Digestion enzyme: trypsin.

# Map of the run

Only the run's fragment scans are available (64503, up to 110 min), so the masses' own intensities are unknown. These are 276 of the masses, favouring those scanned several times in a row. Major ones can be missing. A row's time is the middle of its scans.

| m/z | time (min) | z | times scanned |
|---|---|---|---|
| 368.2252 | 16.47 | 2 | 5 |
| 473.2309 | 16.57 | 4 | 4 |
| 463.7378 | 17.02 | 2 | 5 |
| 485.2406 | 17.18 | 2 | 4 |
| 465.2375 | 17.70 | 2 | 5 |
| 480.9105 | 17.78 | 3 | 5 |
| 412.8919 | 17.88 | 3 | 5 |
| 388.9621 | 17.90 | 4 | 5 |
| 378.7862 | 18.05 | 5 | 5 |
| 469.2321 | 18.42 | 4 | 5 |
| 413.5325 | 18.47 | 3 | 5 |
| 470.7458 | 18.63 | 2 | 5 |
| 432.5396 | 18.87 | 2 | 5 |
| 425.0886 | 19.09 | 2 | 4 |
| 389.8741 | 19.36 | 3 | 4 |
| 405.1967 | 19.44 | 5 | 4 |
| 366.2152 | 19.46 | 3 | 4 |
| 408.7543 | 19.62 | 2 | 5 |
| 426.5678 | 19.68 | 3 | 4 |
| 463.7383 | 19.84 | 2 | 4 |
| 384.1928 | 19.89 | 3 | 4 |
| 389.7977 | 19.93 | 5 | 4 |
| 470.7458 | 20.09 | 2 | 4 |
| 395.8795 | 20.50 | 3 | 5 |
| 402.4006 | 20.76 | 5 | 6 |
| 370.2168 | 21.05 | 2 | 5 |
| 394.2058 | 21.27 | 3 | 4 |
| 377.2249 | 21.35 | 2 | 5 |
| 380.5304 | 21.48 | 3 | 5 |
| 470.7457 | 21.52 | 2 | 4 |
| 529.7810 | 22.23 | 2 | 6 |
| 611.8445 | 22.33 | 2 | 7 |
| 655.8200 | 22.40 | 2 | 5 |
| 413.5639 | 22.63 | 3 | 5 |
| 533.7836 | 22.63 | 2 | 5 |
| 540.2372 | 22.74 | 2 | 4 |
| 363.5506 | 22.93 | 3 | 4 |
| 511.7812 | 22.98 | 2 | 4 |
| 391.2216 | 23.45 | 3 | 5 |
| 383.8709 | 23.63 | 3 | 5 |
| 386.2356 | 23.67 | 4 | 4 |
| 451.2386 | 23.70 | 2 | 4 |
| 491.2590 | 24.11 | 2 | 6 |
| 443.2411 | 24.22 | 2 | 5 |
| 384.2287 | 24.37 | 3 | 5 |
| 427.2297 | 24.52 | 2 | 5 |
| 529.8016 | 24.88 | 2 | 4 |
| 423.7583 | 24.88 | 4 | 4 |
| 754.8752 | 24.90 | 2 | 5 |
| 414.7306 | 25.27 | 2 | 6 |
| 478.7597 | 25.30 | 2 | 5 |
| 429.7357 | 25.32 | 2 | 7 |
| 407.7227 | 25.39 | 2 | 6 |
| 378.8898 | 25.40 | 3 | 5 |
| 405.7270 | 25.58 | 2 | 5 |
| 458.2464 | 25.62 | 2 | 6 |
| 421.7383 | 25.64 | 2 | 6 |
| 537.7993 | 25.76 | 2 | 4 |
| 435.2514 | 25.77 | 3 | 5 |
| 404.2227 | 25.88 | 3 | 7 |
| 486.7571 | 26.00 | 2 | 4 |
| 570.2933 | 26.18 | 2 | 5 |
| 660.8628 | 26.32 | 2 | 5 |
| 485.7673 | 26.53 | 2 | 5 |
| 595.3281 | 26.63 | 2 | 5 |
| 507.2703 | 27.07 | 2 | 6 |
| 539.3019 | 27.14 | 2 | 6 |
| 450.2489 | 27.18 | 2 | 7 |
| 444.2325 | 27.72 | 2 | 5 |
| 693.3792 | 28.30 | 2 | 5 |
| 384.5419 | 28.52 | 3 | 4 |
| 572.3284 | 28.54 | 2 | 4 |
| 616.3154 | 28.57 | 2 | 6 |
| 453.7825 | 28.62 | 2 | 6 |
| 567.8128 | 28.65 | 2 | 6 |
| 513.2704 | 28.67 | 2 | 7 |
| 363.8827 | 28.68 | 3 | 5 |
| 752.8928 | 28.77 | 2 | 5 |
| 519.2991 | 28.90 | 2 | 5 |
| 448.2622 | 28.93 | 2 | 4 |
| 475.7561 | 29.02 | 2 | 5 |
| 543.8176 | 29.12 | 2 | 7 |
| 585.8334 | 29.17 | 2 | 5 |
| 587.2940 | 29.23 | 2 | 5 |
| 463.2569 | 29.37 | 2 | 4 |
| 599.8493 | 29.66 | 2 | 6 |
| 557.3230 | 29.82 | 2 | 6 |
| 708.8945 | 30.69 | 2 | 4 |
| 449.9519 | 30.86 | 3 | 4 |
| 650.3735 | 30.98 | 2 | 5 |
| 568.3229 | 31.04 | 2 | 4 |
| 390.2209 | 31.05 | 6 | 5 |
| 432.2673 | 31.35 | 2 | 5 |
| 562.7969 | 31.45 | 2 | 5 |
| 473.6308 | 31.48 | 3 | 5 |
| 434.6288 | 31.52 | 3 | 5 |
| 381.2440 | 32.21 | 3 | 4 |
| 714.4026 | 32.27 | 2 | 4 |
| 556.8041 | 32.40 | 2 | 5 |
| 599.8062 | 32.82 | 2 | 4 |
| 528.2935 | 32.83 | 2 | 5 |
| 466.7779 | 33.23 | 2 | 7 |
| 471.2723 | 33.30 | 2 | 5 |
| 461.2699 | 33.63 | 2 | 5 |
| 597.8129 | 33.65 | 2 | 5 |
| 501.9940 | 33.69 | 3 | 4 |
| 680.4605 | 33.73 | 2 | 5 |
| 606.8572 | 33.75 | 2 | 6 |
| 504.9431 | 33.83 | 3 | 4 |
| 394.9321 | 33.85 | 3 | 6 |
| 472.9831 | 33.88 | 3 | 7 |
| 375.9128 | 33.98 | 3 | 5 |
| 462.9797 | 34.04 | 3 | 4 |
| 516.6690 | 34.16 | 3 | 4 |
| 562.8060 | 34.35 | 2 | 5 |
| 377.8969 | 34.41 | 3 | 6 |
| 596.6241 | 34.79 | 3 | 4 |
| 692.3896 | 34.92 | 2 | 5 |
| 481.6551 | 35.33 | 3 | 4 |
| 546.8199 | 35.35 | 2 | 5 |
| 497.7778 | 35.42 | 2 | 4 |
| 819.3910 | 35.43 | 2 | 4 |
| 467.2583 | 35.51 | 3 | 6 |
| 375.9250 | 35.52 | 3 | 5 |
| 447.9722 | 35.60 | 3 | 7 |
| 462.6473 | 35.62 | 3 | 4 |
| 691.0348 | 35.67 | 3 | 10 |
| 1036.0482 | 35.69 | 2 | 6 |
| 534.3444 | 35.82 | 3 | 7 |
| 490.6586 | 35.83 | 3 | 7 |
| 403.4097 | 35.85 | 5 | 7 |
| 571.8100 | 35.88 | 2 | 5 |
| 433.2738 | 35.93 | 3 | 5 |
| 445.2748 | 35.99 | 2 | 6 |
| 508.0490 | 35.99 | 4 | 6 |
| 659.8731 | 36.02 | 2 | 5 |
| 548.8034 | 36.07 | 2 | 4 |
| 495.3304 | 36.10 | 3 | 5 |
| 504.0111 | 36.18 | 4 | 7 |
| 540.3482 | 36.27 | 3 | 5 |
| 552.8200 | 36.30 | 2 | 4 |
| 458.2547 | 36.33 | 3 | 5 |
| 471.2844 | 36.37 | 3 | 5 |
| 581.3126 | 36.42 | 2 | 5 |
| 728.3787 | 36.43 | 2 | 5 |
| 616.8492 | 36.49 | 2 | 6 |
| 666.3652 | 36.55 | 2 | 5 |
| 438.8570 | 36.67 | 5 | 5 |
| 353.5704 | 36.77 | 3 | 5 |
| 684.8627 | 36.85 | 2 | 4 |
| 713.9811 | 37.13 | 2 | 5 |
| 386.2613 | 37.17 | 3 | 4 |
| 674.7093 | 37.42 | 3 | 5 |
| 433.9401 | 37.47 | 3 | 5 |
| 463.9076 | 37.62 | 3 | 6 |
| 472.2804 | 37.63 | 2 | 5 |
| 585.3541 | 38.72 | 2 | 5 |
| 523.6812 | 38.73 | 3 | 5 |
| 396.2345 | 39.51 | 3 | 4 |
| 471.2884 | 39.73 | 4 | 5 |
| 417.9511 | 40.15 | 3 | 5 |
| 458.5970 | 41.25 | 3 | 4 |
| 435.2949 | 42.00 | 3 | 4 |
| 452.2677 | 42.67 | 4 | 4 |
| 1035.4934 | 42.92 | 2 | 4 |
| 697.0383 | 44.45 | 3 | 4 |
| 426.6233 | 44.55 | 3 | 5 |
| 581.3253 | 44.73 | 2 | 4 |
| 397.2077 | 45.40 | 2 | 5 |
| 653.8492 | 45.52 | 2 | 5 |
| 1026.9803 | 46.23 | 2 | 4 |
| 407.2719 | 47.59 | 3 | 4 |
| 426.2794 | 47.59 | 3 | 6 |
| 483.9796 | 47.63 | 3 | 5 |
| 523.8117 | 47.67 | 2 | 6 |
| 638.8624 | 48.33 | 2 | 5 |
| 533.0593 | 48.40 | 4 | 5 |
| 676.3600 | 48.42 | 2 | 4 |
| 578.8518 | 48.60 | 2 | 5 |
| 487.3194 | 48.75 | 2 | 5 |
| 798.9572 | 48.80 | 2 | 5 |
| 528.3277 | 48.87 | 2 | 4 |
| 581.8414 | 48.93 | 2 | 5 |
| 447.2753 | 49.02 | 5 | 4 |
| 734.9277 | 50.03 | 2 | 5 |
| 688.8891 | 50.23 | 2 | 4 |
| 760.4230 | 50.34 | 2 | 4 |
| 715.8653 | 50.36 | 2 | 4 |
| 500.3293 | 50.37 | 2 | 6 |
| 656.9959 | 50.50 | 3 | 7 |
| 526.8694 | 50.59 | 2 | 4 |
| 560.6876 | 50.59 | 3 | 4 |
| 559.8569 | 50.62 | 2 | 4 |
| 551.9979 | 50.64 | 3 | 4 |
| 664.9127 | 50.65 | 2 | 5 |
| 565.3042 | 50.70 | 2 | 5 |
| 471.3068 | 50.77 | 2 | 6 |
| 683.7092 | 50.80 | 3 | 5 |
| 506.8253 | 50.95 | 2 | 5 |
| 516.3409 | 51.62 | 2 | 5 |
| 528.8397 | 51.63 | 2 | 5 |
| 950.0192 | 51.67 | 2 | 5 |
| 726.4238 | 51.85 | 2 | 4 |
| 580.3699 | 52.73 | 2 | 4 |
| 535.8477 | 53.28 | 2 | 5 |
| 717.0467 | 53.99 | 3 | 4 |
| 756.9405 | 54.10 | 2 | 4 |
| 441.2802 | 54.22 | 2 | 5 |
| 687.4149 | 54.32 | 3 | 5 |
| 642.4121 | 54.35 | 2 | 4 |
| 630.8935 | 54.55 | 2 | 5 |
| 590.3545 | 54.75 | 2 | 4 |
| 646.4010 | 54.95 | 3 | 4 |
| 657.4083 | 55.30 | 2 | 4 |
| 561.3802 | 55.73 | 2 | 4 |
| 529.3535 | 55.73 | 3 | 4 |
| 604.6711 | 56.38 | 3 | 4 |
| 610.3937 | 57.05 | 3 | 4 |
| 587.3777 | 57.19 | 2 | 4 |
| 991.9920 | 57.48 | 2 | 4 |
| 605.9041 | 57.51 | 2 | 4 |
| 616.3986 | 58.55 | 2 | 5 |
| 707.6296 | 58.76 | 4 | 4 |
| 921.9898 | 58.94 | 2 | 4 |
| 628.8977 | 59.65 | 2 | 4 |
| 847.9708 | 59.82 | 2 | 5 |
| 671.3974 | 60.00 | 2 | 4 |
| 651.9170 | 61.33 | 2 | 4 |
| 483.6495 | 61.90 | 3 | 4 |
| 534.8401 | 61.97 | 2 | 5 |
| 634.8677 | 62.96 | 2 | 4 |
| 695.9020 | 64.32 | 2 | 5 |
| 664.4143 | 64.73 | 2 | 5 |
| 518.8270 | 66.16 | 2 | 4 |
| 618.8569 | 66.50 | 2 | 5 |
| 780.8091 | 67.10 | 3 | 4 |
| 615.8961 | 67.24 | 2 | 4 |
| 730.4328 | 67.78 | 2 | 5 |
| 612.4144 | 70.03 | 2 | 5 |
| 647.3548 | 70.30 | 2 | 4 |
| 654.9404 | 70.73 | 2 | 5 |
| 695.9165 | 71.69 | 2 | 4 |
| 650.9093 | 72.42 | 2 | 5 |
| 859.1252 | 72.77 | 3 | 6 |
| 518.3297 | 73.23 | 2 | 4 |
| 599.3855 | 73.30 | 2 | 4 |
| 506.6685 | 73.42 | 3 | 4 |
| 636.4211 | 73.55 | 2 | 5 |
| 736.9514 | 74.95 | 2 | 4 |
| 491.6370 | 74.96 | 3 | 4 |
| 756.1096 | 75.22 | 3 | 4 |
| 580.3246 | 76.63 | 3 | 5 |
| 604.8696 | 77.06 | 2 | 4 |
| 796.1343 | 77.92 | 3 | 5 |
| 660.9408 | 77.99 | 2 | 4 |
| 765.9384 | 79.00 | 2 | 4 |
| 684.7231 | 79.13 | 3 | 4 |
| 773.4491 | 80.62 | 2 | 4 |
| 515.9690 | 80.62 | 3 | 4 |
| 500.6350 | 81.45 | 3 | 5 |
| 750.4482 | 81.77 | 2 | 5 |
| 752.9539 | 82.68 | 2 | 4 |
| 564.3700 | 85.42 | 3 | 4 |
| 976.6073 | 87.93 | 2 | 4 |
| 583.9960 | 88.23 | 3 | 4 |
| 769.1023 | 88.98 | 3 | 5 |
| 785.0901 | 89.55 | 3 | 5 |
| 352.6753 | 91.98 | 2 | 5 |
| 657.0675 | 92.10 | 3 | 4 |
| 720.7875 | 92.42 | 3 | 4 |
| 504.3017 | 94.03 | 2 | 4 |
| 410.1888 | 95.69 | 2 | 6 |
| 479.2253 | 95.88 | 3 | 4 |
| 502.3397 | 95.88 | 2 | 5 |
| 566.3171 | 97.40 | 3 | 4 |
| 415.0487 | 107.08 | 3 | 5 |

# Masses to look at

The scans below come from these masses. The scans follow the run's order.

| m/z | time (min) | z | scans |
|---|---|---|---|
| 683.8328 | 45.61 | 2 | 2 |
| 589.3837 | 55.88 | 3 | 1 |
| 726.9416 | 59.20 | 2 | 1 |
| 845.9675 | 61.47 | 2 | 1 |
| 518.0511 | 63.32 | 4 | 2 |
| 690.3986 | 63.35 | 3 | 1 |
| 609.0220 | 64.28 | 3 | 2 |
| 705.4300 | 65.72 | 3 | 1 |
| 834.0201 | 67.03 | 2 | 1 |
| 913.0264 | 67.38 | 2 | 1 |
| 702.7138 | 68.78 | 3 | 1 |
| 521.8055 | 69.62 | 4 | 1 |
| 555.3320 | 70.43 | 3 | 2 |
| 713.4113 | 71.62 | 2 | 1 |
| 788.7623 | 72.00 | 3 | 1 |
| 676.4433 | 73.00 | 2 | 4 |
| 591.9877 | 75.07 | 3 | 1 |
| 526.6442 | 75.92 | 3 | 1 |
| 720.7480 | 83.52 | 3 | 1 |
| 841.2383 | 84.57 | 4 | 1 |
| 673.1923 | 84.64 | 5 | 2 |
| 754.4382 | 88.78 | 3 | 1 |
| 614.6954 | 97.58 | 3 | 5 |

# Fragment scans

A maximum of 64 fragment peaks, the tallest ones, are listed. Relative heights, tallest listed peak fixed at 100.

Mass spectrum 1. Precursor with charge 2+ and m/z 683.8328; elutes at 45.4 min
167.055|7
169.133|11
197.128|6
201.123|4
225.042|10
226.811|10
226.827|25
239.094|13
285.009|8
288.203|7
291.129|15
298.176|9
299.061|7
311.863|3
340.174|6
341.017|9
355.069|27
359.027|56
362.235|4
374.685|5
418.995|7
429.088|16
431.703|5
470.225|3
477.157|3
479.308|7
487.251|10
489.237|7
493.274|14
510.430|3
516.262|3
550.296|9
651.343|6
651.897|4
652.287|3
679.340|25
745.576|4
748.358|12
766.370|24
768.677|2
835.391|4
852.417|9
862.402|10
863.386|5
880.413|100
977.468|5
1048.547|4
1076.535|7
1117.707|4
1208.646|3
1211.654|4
Matched peaks:
int. PV-CO	169.133
int. PV	197.128
int. VT	201.123
y3	291.129
int. PVT	298.176
b1	362.235
y5-NH3	470.225
y5	487.251
b2	493.274
b3	550.296
a4	651.343
b4	679.340
b5-H2O	748.358
b5	766.370
a6	852.417
b6-H2O	862.402
b6-NH3	863.386
b6	880.413
b7	977.468
b8	1076.535
Interpretation: [TMTpro]-GMGESNPVTGN
Match probability: 99%

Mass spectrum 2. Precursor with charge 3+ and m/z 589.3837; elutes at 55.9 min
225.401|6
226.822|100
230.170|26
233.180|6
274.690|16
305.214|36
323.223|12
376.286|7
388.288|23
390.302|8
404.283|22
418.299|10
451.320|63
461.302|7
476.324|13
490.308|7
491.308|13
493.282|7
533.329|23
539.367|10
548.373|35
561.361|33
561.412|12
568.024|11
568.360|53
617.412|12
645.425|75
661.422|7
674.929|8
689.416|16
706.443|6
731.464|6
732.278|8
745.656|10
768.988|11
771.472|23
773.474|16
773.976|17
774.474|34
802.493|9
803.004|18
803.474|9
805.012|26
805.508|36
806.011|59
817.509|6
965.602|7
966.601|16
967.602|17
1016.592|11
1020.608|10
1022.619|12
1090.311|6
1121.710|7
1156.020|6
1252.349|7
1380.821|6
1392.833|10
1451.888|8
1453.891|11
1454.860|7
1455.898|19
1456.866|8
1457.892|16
Matched peaks:
y2++	274.690
intact tag	305.214
a1	390.302
b1	418.299
y1	451.320
b2	533.329
y4++	539.367
y2	548.373
b5++	561.361
y6++	617.412
y3	645.425
a4	661.422
y7++	674.929
b4	689.416
b5	1121.710
Interpretation: [TMTpro]-LDGVK[TMTpro]PPK[TMTpro]
Match probability: 99%

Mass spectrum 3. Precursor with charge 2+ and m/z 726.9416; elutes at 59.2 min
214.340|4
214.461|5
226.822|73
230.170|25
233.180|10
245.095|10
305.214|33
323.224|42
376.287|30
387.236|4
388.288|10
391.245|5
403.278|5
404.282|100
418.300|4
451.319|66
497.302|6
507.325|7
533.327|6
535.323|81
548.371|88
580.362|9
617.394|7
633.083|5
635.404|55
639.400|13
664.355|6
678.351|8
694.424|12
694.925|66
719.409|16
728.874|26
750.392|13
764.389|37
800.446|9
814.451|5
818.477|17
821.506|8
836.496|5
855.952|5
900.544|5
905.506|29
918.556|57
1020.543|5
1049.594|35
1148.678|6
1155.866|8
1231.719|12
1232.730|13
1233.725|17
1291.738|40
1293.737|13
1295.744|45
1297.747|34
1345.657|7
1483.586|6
Matched peaks:
intact tag	305.214
a1	376.287
b1	404.282
y1	451.319
a2	507.325
b2	535.323
y2	548.371
y3-H2O	617.394
y3	635.404
b4	719.409
b5	818.477
y5	821.506
y6-H2O	900.544
b6	905.506
y6	918.556
y7	1049.594
Interpretation: [TMTpro]-VMPSVSPK[TMTpro]
Match probability: 99%

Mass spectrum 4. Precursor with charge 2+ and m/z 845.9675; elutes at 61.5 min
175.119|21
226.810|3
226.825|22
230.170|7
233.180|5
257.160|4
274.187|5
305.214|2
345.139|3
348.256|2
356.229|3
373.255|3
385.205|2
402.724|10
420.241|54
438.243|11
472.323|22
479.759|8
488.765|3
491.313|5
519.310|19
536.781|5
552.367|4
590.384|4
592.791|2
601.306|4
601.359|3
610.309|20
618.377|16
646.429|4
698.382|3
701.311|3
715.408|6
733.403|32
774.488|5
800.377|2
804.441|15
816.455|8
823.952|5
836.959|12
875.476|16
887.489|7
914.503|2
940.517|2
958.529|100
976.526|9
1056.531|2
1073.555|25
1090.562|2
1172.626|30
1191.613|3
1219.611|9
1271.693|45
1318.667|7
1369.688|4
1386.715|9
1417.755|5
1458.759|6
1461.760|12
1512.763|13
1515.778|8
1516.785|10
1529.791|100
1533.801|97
Matched peaks:
y1	175.119
y2-NH3	257.160
y2	274.187
intact tag	305.214
int. TNE	345.139
y3-NH3	356.229
y3	373.255
int. VVDA	385.205
b1	420.241
y4	472.323
a2	491.313
b2	519.310
a3	590.384
y5	601.359
b3	618.377
y6-NH3	698.382
y6	715.408
b4	733.403
b5	804.441
y7	816.455
precursor-H2O++	836.959
b6	875.476
y8	887.489
y9-H2O	940.517
y9	958.529
b7	976.526
y10-NH3	1056.531
y10	1073.555
b8	1090.562
y11	1172.626
a9	1191.613
b9	1219.611
y12	1271.693
b10	1318.667
b11	1417.755
Interpretation: [TMTpro]-DVVDAATNEVVVR
Match probability: 99%

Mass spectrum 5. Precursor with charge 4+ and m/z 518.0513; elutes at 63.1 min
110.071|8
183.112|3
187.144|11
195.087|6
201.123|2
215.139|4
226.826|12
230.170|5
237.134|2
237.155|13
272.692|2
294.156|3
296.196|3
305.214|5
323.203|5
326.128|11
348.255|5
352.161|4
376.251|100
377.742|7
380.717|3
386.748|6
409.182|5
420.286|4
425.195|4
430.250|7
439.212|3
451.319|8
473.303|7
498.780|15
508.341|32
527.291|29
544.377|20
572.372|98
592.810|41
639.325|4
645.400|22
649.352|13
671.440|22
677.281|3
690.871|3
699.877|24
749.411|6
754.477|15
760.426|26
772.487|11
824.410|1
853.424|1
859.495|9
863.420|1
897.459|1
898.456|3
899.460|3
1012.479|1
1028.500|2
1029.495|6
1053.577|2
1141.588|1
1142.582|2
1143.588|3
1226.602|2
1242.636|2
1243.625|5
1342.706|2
Matched peaks:
imm. H	110.071
int. VT-H2O	183.112
int. TI-CO	187.144
int. GH	195.087
int. VT	201.123
int. TI	215.139
int. HV	237.134
int. GHV	294.156
int. PVV	296.196
intact tag	305.214
y3++	323.203
int. MGH	326.128
a1	348.255
int. HVD	352.161
b1	376.251
y4++	380.717
int. GHVD	409.182
int. MGHV	425.195
y5++	430.250
int. IMGH	439.212
y1	451.319
b2	473.303
y6++	498.780
y2	508.341
y7++	527.291
a3	544.377
b3	572.372
y8++	592.810
y3	645.400
y9++	649.352
b4	671.440
y10-H2O++	690.871
y10++	699.877
y11++	749.411
b5-H2O	754.477
y4	760.426
b5	772.487
y5	859.495
y7	1053.577
Interpretation: [TMTpro]-APVVTIMGHVDHGK[TMTpro]
Match probability: 99%

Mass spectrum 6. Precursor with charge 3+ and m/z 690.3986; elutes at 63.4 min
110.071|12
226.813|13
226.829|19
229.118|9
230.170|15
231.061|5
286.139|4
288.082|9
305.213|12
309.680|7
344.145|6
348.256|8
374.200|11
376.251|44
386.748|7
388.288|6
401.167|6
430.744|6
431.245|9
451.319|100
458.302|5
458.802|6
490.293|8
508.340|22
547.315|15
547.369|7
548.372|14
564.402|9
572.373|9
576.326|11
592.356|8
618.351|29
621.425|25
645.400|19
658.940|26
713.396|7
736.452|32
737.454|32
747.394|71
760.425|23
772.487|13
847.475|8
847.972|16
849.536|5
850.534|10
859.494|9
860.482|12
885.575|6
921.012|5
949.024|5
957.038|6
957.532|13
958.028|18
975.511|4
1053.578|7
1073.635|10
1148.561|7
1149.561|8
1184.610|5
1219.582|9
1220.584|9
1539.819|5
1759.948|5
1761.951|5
Same neutral mass as scan 5, at another charge and at about the same time. Recurring here: scan 5's b3, b5, y1, y2, y3, y4, y5 and y7.
Matched peaks:
imm. H	110.071
intact tag	305.213
a1	348.256
b1	376.251
y1	451.319
y2	508.340
b3	572.373
y3	645.400
y4	760.425
b5	772.487
y13++	847.475
y13++ isotope	847.972
y5	859.494
b6	885.575
y7	1053.578
b8	1073.635
y8	1184.610
Interpretation: [TMTpro]-APVVTIMGHVDHGK[TMTpro]
Match probability: 99%

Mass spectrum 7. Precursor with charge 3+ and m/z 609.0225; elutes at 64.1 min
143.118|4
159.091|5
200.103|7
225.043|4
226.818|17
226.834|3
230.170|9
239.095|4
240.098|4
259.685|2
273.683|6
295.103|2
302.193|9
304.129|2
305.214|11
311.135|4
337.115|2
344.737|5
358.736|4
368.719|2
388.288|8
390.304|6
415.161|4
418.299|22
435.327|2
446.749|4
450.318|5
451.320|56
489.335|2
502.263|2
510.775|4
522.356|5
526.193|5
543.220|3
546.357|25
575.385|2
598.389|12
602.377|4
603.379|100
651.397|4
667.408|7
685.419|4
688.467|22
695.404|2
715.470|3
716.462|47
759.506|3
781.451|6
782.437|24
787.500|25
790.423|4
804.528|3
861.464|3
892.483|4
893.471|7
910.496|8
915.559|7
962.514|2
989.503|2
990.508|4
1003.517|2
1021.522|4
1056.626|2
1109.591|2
Matched peaks:
int. AQ	200.103
intact tag	305.214
a1	390.304
b1	418.299
y5-H2O++	446.749
y1	451.320
y6-H2O++	510.775
b2	546.357
a3	575.385
y2	598.389
b3	603.379
y3-H2O	667.408
y3	685.419
a4	688.467
b4	716.462
a5	759.506
y4	782.437
b5	787.500
y5-H2O	892.483
y5-NH3	893.471
y5	910.496
b6	915.559
y6-NH3	1021.522
y7	1109.591
Interpretation: [TMTpro]-LQGIAQQN[Ammonia-loss]SFK[TMTpro]
Match probability: 60%
Other contenders: [TMTpro]-LQGIAQQ[Ammonia-loss]NSFK[TMTpro] 15%
Too few site-determining ions to place the modification firmly.

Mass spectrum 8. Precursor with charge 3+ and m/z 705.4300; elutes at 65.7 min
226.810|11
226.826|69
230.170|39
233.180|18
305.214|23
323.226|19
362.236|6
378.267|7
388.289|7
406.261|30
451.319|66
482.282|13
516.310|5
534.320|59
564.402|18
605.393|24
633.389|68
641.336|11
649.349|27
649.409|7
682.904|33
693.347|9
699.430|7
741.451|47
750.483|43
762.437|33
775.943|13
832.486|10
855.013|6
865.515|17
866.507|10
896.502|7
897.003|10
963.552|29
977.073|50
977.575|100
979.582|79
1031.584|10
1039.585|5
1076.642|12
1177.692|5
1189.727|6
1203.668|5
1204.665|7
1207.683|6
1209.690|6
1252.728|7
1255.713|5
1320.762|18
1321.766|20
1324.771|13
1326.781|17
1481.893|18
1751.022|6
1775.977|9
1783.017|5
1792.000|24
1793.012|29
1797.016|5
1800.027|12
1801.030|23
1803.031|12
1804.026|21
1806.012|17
Matched peaks:
intact tag	305.214
a1	378.267
b1	406.261
y1	451.319
b2-H2O	516.310
b2	534.320
y2	564.402
a3	605.393
b3	633.389
y5++	649.409
b7++	682.904
precursor-H2O+++	699.430
y7++	741.451
y3	750.483
b8++	775.943
b9++	832.486
y9++	855.013
y4	865.515
int. PSK[TMTpro]DWL	1031.584
y7	1481.893
Interpretation: [TMTpro]-TQVPSK[TMTpro]DWLK[TMTpro]
Match probability: 99%

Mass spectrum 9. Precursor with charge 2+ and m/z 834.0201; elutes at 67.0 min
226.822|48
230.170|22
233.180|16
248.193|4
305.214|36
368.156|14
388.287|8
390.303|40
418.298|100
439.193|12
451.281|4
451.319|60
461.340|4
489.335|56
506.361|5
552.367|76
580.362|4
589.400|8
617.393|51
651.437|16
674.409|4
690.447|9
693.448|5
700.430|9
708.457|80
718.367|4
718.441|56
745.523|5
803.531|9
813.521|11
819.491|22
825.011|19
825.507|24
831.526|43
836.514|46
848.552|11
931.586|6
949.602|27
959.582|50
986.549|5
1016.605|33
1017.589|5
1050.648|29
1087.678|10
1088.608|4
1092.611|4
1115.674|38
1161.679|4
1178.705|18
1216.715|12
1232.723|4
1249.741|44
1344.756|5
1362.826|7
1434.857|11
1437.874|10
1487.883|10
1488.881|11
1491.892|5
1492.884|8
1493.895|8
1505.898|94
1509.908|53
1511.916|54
Matched peaks:
intact tag	305.214
a1	390.303
b1	418.298
y1	451.319
a2	461.340
b2	489.335
y2	552.367
a3	589.400
b3	617.393
y3	651.437
y4-H2O	690.447
b4-H2O	700.430
y4	708.457
b4	718.441
a5	803.531
b5-H2O	813.521
y5-NH3	819.491
precursor-H2O++	825.011
precursor-NH3++	825.507
b5	831.526
y5	836.514
y6-H2O	931.586
y6	949.602
b6	959.582
b7	1016.605
y7	1050.648
a8	1087.678
b8	1115.674
y8-NH3	1161.679
y8	1178.705
b9	1216.715
y9-NH3	1232.723
y9	1249.741
Interpretation: [TMTpro]-IAQTLQGVTK[TMTpro]
Match probability: 60%
Other contenders: [TMTpro]-LAQTLQGVTK[TMTpro] 35%
The I/L forms fit the peaks equally well.

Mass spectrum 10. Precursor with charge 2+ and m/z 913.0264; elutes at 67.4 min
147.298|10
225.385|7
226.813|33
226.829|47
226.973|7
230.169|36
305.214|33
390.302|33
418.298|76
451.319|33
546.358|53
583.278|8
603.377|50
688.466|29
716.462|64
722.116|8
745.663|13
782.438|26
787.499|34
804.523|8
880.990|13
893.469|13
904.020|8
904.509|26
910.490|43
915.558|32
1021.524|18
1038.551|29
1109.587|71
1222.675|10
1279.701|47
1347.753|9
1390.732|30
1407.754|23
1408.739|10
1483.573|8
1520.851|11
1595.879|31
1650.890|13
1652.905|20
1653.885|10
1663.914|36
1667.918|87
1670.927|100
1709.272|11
Matched peaks:
intact tag	305.214
a1	390.302
b1	418.298
y1	451.319
b2	546.358
b3	603.377
a4	688.466
b4	716.462
y4	782.438
b5	787.499
y5-NH3	893.469
precursor-H2O++	904.020
precursor-NH3++	904.509
y5	910.490
b6	915.558
y6-NH3	1021.524
y6	1038.551
y7	1109.587
y8	1222.675
y9	1279.701
y10-NH3	1390.732
y10	1407.754
Interpretation: [TMTpro]-LQGIAQQN[Ammonia-loss]SFK[TMTpro]
Match probability: 65%
Other contenders: [TMTpro]-LQGIAQQ[Ammonia-loss]NSFK[TMTpro] 10%
Too few site-determining ions to place the modification firmly.

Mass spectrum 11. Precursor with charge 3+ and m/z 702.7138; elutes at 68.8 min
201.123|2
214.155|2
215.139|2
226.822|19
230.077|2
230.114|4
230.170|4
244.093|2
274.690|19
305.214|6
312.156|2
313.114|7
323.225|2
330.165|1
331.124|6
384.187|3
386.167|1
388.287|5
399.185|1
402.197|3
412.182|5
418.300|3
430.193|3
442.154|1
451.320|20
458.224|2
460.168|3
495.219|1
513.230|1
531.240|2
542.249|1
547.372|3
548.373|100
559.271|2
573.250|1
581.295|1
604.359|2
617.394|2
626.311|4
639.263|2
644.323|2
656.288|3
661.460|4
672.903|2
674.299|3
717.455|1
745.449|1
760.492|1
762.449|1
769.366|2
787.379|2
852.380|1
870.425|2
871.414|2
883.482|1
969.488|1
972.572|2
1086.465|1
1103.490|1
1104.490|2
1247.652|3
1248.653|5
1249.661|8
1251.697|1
Matched peaks:
int. TV	201.123
int. TL	215.139
b3	230.077
int. TQ	230.114
int. NE	244.093
y2++	274.690
intact tag	305.214
int. TDL-H2O	312.156
b4-H2O	313.114
int. TDL	330.165
b4	331.124
a5	402.197
b5-H2O	412.182
b5	430.193
y1	451.320
int. TLNE	458.224
int. NETD	460.168
b6-H2O	513.230
b6	531.240
y2	548.373
b7-H2O	626.311
b7	644.323
y3	661.460
b11-NH3	1086.465
b11	1103.490
Interpretation: GGDTVTLNETDLTQIPK[TMTpro]
Match probability: 99%

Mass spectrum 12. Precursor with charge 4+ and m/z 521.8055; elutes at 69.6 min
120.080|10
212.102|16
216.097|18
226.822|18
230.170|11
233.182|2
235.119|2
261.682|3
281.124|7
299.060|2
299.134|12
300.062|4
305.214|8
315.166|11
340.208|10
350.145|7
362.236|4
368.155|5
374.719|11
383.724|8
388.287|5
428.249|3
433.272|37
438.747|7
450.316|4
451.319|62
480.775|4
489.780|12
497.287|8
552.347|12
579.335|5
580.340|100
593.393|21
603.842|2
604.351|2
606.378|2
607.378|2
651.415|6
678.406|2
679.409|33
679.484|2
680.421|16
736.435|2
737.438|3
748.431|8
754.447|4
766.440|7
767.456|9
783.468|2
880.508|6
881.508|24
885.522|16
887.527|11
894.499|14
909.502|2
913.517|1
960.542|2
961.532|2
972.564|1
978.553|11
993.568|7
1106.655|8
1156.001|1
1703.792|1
Matched peaks:
imm. F	120.080
int. PN	212.102
int. SQ	216.097
y2++	261.682
int. PNS-H2O	281.124
int. PNS	299.134
intact tag	305.214
int. VSQ	315.166
b1	362.236
int. SQVL	428.249
b2	433.272
y1	451.319
y7-H2O++	480.775
y7++	489.780
a3	552.347
b3	580.340
y3	593.393
a4	651.415
b4	679.409
y4	680.421
b5-H2O	748.431
b5	766.440
y5	767.456
y6	881.508
b6	894.499
y7-H2O	960.542
y7-NH3	961.532
y7	978.553
b7	993.568
b8	1106.655
Interpretation: [TMTpro]-GAFVSQVLPNSSAAK[TMTpro]
Match probability: 99%

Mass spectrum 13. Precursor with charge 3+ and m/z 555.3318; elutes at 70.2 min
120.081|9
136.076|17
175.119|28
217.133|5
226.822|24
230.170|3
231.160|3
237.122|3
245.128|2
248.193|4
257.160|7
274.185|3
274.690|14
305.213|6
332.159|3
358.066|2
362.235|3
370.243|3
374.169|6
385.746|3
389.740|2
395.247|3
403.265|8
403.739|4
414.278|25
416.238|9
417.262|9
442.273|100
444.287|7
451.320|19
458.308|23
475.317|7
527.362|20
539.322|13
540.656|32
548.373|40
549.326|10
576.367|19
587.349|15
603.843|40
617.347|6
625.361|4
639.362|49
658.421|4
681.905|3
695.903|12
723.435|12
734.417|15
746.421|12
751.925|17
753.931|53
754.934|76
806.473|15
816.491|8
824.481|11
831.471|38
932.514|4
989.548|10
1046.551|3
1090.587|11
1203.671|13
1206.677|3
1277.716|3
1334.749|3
Matched peaks:
imm. F	120.081
y1	175.119
b1++	231.160
y2-NH3	257.160
y2	274.185
intact tag	305.213
y3-NH3	370.243
int. PFE	374.169
y7++	416.238
b5++	417.262
y4	458.308
b7++	539.322
precursor-H2O+++	549.326
y5	587.349
b8++	603.843
b9++	639.362
b3-NH3	658.421
b10++	695.903
y6	734.417
b5-NH3	816.491
y7	831.471
y8	932.514
y9	989.548
y10	1090.587
y11	1203.671
b8	1206.677
b9	1277.716
Interpretation: [TMTpro]-RITGTPFEALVR
Match probability: 99%

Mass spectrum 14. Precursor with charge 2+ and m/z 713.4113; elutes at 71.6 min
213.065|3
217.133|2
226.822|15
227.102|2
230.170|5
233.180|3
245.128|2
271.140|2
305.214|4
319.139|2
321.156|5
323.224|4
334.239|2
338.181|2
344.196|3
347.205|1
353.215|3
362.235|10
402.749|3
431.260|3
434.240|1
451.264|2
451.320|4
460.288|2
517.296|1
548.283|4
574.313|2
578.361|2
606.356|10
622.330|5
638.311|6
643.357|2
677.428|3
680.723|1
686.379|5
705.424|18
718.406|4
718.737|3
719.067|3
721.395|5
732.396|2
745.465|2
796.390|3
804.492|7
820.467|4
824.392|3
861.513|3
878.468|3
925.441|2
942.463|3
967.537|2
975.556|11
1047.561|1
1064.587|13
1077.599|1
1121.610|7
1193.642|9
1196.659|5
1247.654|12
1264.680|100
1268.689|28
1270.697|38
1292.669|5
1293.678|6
Matched peaks:
int. VGN	271.140
intact tag	305.214
y2-NH3	321.156
a1	334.239
y2	338.181
int. PFV	344.196
b1	362.235
y3-NH3	434.240
y3	451.264
y4-NH3	548.283
a3	578.361
b3	606.356
y5	622.330
a4	677.428
b4	705.424
y6	721.395
b5	804.492
y7	820.467
b6	861.513
y8	967.537
b7	975.556
y9-NH3	1047.561
y9	1064.587
Interpretation: [TMTpro]-GPFVVGNIYR
Match probability: 99%

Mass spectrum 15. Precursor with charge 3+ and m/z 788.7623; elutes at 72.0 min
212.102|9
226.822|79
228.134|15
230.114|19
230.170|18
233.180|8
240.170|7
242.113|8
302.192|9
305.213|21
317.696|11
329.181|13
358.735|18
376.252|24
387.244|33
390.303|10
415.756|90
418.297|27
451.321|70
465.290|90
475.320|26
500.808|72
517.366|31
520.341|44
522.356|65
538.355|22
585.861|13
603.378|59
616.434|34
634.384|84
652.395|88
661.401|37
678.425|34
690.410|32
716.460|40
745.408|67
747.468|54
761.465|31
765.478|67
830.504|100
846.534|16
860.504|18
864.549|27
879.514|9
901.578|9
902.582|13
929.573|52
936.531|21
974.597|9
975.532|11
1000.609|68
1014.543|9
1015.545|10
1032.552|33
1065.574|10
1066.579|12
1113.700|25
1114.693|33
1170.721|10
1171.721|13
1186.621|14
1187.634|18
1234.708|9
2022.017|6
Matched peaks:
intact tag	305.213
a1	390.303
b1	418.297
y1	451.321
b2	517.366
y2	522.356
b3	616.434
b5	860.504
y5	879.514
y6	936.531
b6	975.532
b7-H2O	1014.543
b7-H2O isotope	1015.545
b7	1032.552
y7	1065.574
y7 isotope	1066.579
b9	1186.621
b9 isotope	1187.634
Interpretation: [TMTpro]-IVVEDN[Deamidated]GPGIEGEDLAK[TMTpro]
Match probability: 99%

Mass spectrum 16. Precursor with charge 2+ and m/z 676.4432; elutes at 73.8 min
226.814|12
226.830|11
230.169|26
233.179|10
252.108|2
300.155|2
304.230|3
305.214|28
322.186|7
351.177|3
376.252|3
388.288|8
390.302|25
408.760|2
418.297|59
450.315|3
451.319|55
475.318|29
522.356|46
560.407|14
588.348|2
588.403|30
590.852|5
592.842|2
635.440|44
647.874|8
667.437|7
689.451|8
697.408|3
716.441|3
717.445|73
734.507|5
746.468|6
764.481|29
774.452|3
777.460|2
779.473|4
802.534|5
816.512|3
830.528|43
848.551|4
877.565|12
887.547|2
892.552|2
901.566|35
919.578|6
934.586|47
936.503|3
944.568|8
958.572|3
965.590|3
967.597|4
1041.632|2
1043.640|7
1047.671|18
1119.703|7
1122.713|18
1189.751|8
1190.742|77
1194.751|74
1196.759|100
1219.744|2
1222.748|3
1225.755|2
Matched peaks:
int. GLE	300.155
intact tag	305.214
a1	390.302
b1	418.297
y1	451.319
b2	475.318
y2	522.356
a3	560.407
b3	588.403
y3	635.440
precursor-H2O++	667.437
a4	689.451
b4	717.445
y4-H2O	746.468
y4	764.481
a5	802.534
b5	830.528
y5	877.565
b6	901.566
y6	934.586
Interpretation: [TMTpro]-LGLELAK[TMTpro]
Match probability: 99%
Likely interfering peptide: [TMTpro]-AVLEVAGVHNVLAK[TMTpro] [z=3] - y4 734.507, b5 816.512, y5 848.551, b6 887.547, b7 944.568, b8 1043.640

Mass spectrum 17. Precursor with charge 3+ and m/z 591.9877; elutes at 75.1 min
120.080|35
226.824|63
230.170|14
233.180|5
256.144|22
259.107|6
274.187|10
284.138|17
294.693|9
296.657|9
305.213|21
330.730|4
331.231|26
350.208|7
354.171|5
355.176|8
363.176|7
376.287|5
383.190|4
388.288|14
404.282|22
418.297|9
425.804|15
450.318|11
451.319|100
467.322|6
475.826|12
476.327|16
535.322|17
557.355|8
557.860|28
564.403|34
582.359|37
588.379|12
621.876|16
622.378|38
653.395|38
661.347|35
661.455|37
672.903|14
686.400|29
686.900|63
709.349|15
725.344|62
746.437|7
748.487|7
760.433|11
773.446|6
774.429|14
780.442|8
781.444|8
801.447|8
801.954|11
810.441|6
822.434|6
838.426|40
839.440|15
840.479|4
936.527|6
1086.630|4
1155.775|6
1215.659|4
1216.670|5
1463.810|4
Matched peaks:
intact tag	305.213
int. PWA	355.176
y1	451.319
y2	582.359
y3	653.395
b4-CH4SO	661.347
b4	725.344
b5-CH4SO	774.429
b5	838.426
y5	936.527
Interpretation: [TMTpro]-M[Oxidation]GTDLPWAMK[TMTpro]
Match probability: 98%

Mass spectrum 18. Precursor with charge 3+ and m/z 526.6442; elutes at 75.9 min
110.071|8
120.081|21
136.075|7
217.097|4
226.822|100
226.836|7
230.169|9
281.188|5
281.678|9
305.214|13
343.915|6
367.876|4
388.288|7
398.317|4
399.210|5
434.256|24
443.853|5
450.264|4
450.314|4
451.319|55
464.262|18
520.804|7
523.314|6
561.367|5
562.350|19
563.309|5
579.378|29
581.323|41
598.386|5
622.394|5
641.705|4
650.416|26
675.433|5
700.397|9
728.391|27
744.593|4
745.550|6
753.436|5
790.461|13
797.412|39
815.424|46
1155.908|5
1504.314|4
Matched peaks:
imm. F	120.081
y2-NH3++	281.678
intact tag	305.214
b1	434.256
y1	451.319
y2-H2O	561.367
y2-NH3	562.350
b2-H2O	563.309
y2	579.378
b2	581.323
y3	650.416
a3	700.397
b3	728.391
b4-H2O	797.412
b4	815.424
Interpretation: [TMTpro]-EFFSIAQK[TMTpro]
Match probability: 99%

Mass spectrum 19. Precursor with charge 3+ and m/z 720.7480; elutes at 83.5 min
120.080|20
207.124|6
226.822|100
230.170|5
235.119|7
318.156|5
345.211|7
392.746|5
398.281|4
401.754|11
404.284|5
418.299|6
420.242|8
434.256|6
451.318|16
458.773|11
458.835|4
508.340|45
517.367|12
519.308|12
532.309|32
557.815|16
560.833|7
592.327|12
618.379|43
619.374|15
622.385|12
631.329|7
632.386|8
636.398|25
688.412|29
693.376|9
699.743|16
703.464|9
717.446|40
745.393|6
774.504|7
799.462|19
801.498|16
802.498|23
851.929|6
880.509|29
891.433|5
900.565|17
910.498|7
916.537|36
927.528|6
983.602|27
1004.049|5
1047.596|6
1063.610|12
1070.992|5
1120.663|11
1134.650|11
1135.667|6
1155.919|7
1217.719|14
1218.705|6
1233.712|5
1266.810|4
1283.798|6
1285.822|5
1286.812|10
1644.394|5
Matched peaks:
imm. F	120.080
b1	418.299
y1	451.318
y2	508.340
b2	517.367
y3-NH3	619.374
b3	632.386
y3	636.398
a5	774.504
y4	799.462
b5	802.498
y5-NH3	910.498
b6	916.537
y5	927.528
b7	1063.610
b8	1134.650
b9	1233.712
Interpretation: [TMTpro]-LVDGLNFAVQYQGK[TMTpro]
Match probability: 99%

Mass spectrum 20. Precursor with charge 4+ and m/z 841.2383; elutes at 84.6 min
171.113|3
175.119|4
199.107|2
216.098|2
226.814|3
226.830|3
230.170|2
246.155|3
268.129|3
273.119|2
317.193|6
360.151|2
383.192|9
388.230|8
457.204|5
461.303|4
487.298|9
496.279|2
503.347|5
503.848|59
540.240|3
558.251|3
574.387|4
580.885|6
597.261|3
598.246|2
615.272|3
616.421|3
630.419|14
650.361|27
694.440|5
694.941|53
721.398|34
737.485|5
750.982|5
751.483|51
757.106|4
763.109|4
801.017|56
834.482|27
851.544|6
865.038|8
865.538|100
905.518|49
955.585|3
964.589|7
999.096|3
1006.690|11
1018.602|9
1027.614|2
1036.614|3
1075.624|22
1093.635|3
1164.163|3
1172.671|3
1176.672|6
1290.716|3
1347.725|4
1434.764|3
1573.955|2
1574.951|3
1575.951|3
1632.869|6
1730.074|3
Matched peaks:
int. GI	171.113
y1	175.119
int. PT	199.107
int. NT	216.098
y2	246.155
int. GNT	273.119
y3	317.193
int. TSGN	360.151
int. PGVE	383.192
y4	388.230
int. PTSGN	457.204
b2	461.303
y5	487.298
int. PGVEL	496.279
b4++	503.848
int. PTSGNT	558.251
b3	574.387
b6++	580.885
b7++	630.419
y6	650.361
b8++	694.941
y7	721.398
b9++	751.483
b10++	801.017
y8	834.482
b11++	865.538
y9	905.518
b13-H2O++	955.585
b13++	964.589
b14-H2O++	999.096
b4	1006.690
y10	1018.602
b15-H2O++	1027.614
b15++	1036.614
y11	1075.624
b16++	1093.635
b18-NH3++	1164.163
b18++	1172.671
y12	1176.672
y13	1290.716
y14	1347.725
y15	1434.764
y17	1632.869
b11	1730.074
Interpretation: [TMTpro]-GVLK[TMTpro]PGVELVEPTSGNTGIALAYVAAAR
Match probability: 99%

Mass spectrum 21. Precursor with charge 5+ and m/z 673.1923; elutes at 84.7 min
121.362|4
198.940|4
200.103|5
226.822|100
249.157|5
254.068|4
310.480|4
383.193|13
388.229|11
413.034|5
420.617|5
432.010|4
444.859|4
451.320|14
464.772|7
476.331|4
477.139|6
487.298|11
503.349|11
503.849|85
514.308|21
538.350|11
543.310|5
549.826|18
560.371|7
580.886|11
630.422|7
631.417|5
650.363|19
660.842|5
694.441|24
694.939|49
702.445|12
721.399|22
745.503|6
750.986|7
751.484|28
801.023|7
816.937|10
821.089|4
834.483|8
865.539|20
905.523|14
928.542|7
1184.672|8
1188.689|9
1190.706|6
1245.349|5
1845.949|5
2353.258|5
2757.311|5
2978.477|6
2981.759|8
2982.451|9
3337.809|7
Same neutral mass as scan 20, in a different charge state and at about the same time. Recurring here: that scan's b10++, b11++, y4, y5, y6, y7, y8 and y9.
Matched peaks:
int. PGVE	383.193
y4	388.229
y5	487.298
b4++	503.849
b6++	580.886
b7++	630.422
y6	650.363
b8++	694.939
y7	721.399
b9++	751.484
b10++	801.023
y17++	816.937
y8	834.483
b11++	865.539
y9	905.523
Interpretation: [TMTpro]-GVLK[TMTpro]PGVELVEPTSGNTGIALAYVAAAR
Match probability: 90%

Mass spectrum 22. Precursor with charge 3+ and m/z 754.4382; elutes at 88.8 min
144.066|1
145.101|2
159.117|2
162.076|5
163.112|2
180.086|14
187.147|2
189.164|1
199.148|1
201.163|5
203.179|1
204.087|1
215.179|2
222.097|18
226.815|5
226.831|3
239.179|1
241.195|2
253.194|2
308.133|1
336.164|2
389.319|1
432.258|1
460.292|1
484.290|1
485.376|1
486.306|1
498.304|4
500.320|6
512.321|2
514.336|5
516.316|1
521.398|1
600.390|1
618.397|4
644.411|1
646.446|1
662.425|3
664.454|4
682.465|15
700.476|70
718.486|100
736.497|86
Matched peaks: none
Interpretation: unidentified

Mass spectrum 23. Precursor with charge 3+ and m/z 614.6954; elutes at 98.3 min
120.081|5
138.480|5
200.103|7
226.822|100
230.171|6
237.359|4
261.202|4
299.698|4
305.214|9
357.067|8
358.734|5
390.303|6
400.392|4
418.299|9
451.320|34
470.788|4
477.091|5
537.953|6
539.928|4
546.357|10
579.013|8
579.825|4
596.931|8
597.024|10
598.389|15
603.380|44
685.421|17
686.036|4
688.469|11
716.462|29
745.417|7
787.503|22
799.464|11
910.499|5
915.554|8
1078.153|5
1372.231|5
Matched peaks:
imm. F	120.081
int. AQ	200.103
y2++	299.698
intact tag	305.214
a1	390.303
b1	418.299
y1	451.320
b2	546.357
y2	598.389
b3	603.380
y3	685.421
a4	688.469
b4	716.462
b5	787.503
y4	799.464
y5-NH3	910.499
b6	915.554
Interpretation: [TMTpro]-LQGIAQQNSFK[TMTpro]
Match probability: 99%

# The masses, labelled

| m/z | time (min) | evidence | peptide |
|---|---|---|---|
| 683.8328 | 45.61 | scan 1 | [TMTpro]-GMGESNPVTGN |
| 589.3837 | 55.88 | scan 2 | [TMTpro]-LDGVK[TMTpro]PPK[TMTpro] |
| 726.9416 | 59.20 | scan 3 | [TMTpro]-VMPSVSPK[TMTpro] |
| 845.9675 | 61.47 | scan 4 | [TMTpro]-DVVDAATNEVVVR |
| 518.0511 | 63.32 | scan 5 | [TMTpro]-APVVTIMGHVDHGK[TMTpro] |
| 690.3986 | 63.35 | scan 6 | [TMTpro]-APVVTIMGHVDHGK[TMTpro] |
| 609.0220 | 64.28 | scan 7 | [TMTpro]-LQGIAQQN[Ammonia-loss]SFK[TMTpro] (uncertain) |
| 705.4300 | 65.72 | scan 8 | [TMTpro]-TQVPSK[TMTpro]DWLK[TMTpro] |
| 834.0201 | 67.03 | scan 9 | [TMTpro]-IAQTLQGVTK[TMTpro] (I or L uncertain) |
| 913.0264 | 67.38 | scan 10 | [TMTpro]-LQGIAQQN[Ammonia-loss]SFK[TMTpro] (uncertain) |
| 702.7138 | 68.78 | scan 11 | GGDTVTLNETDLTQIPK[TMTpro] |
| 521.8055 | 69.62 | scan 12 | [TMTpro]-GAFVSQVLPNSSAAK[TMTpro] |
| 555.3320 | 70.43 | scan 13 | [TMTpro]-RITGTPFEALVR |
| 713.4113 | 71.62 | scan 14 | [TMTpro]-GPFVVGNIYR |
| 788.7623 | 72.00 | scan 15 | [TMTpro]-IVVEDN[Deamidated]GPGIEGEDLAK[TMTpro] |
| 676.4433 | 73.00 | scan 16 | [TMTpro]-LGLELAK[TMTpro] |
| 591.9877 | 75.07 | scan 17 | [TMTpro]-M[Oxidation]GTDLPWAMK[TMTpro] |
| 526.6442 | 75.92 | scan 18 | [TMTpro]-EFFSIAQK[TMTpro] |
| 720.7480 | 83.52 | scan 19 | [TMTpro]-LVDGLNFAVQYQGK[TMTpro] |
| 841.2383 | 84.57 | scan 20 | [TMTpro]-GVLK[TMTpro]PGVELVEPTSGNTGIALAYVAAAR |
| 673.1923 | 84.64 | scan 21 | [TMTpro]-GVLK[TMTpro]PGVELVEPTSGNTGIALAYVAAAR |
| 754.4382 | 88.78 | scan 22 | unknown |
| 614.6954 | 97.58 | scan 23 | [TMTpro]-LQGIAQQNSFK[TMTpro] |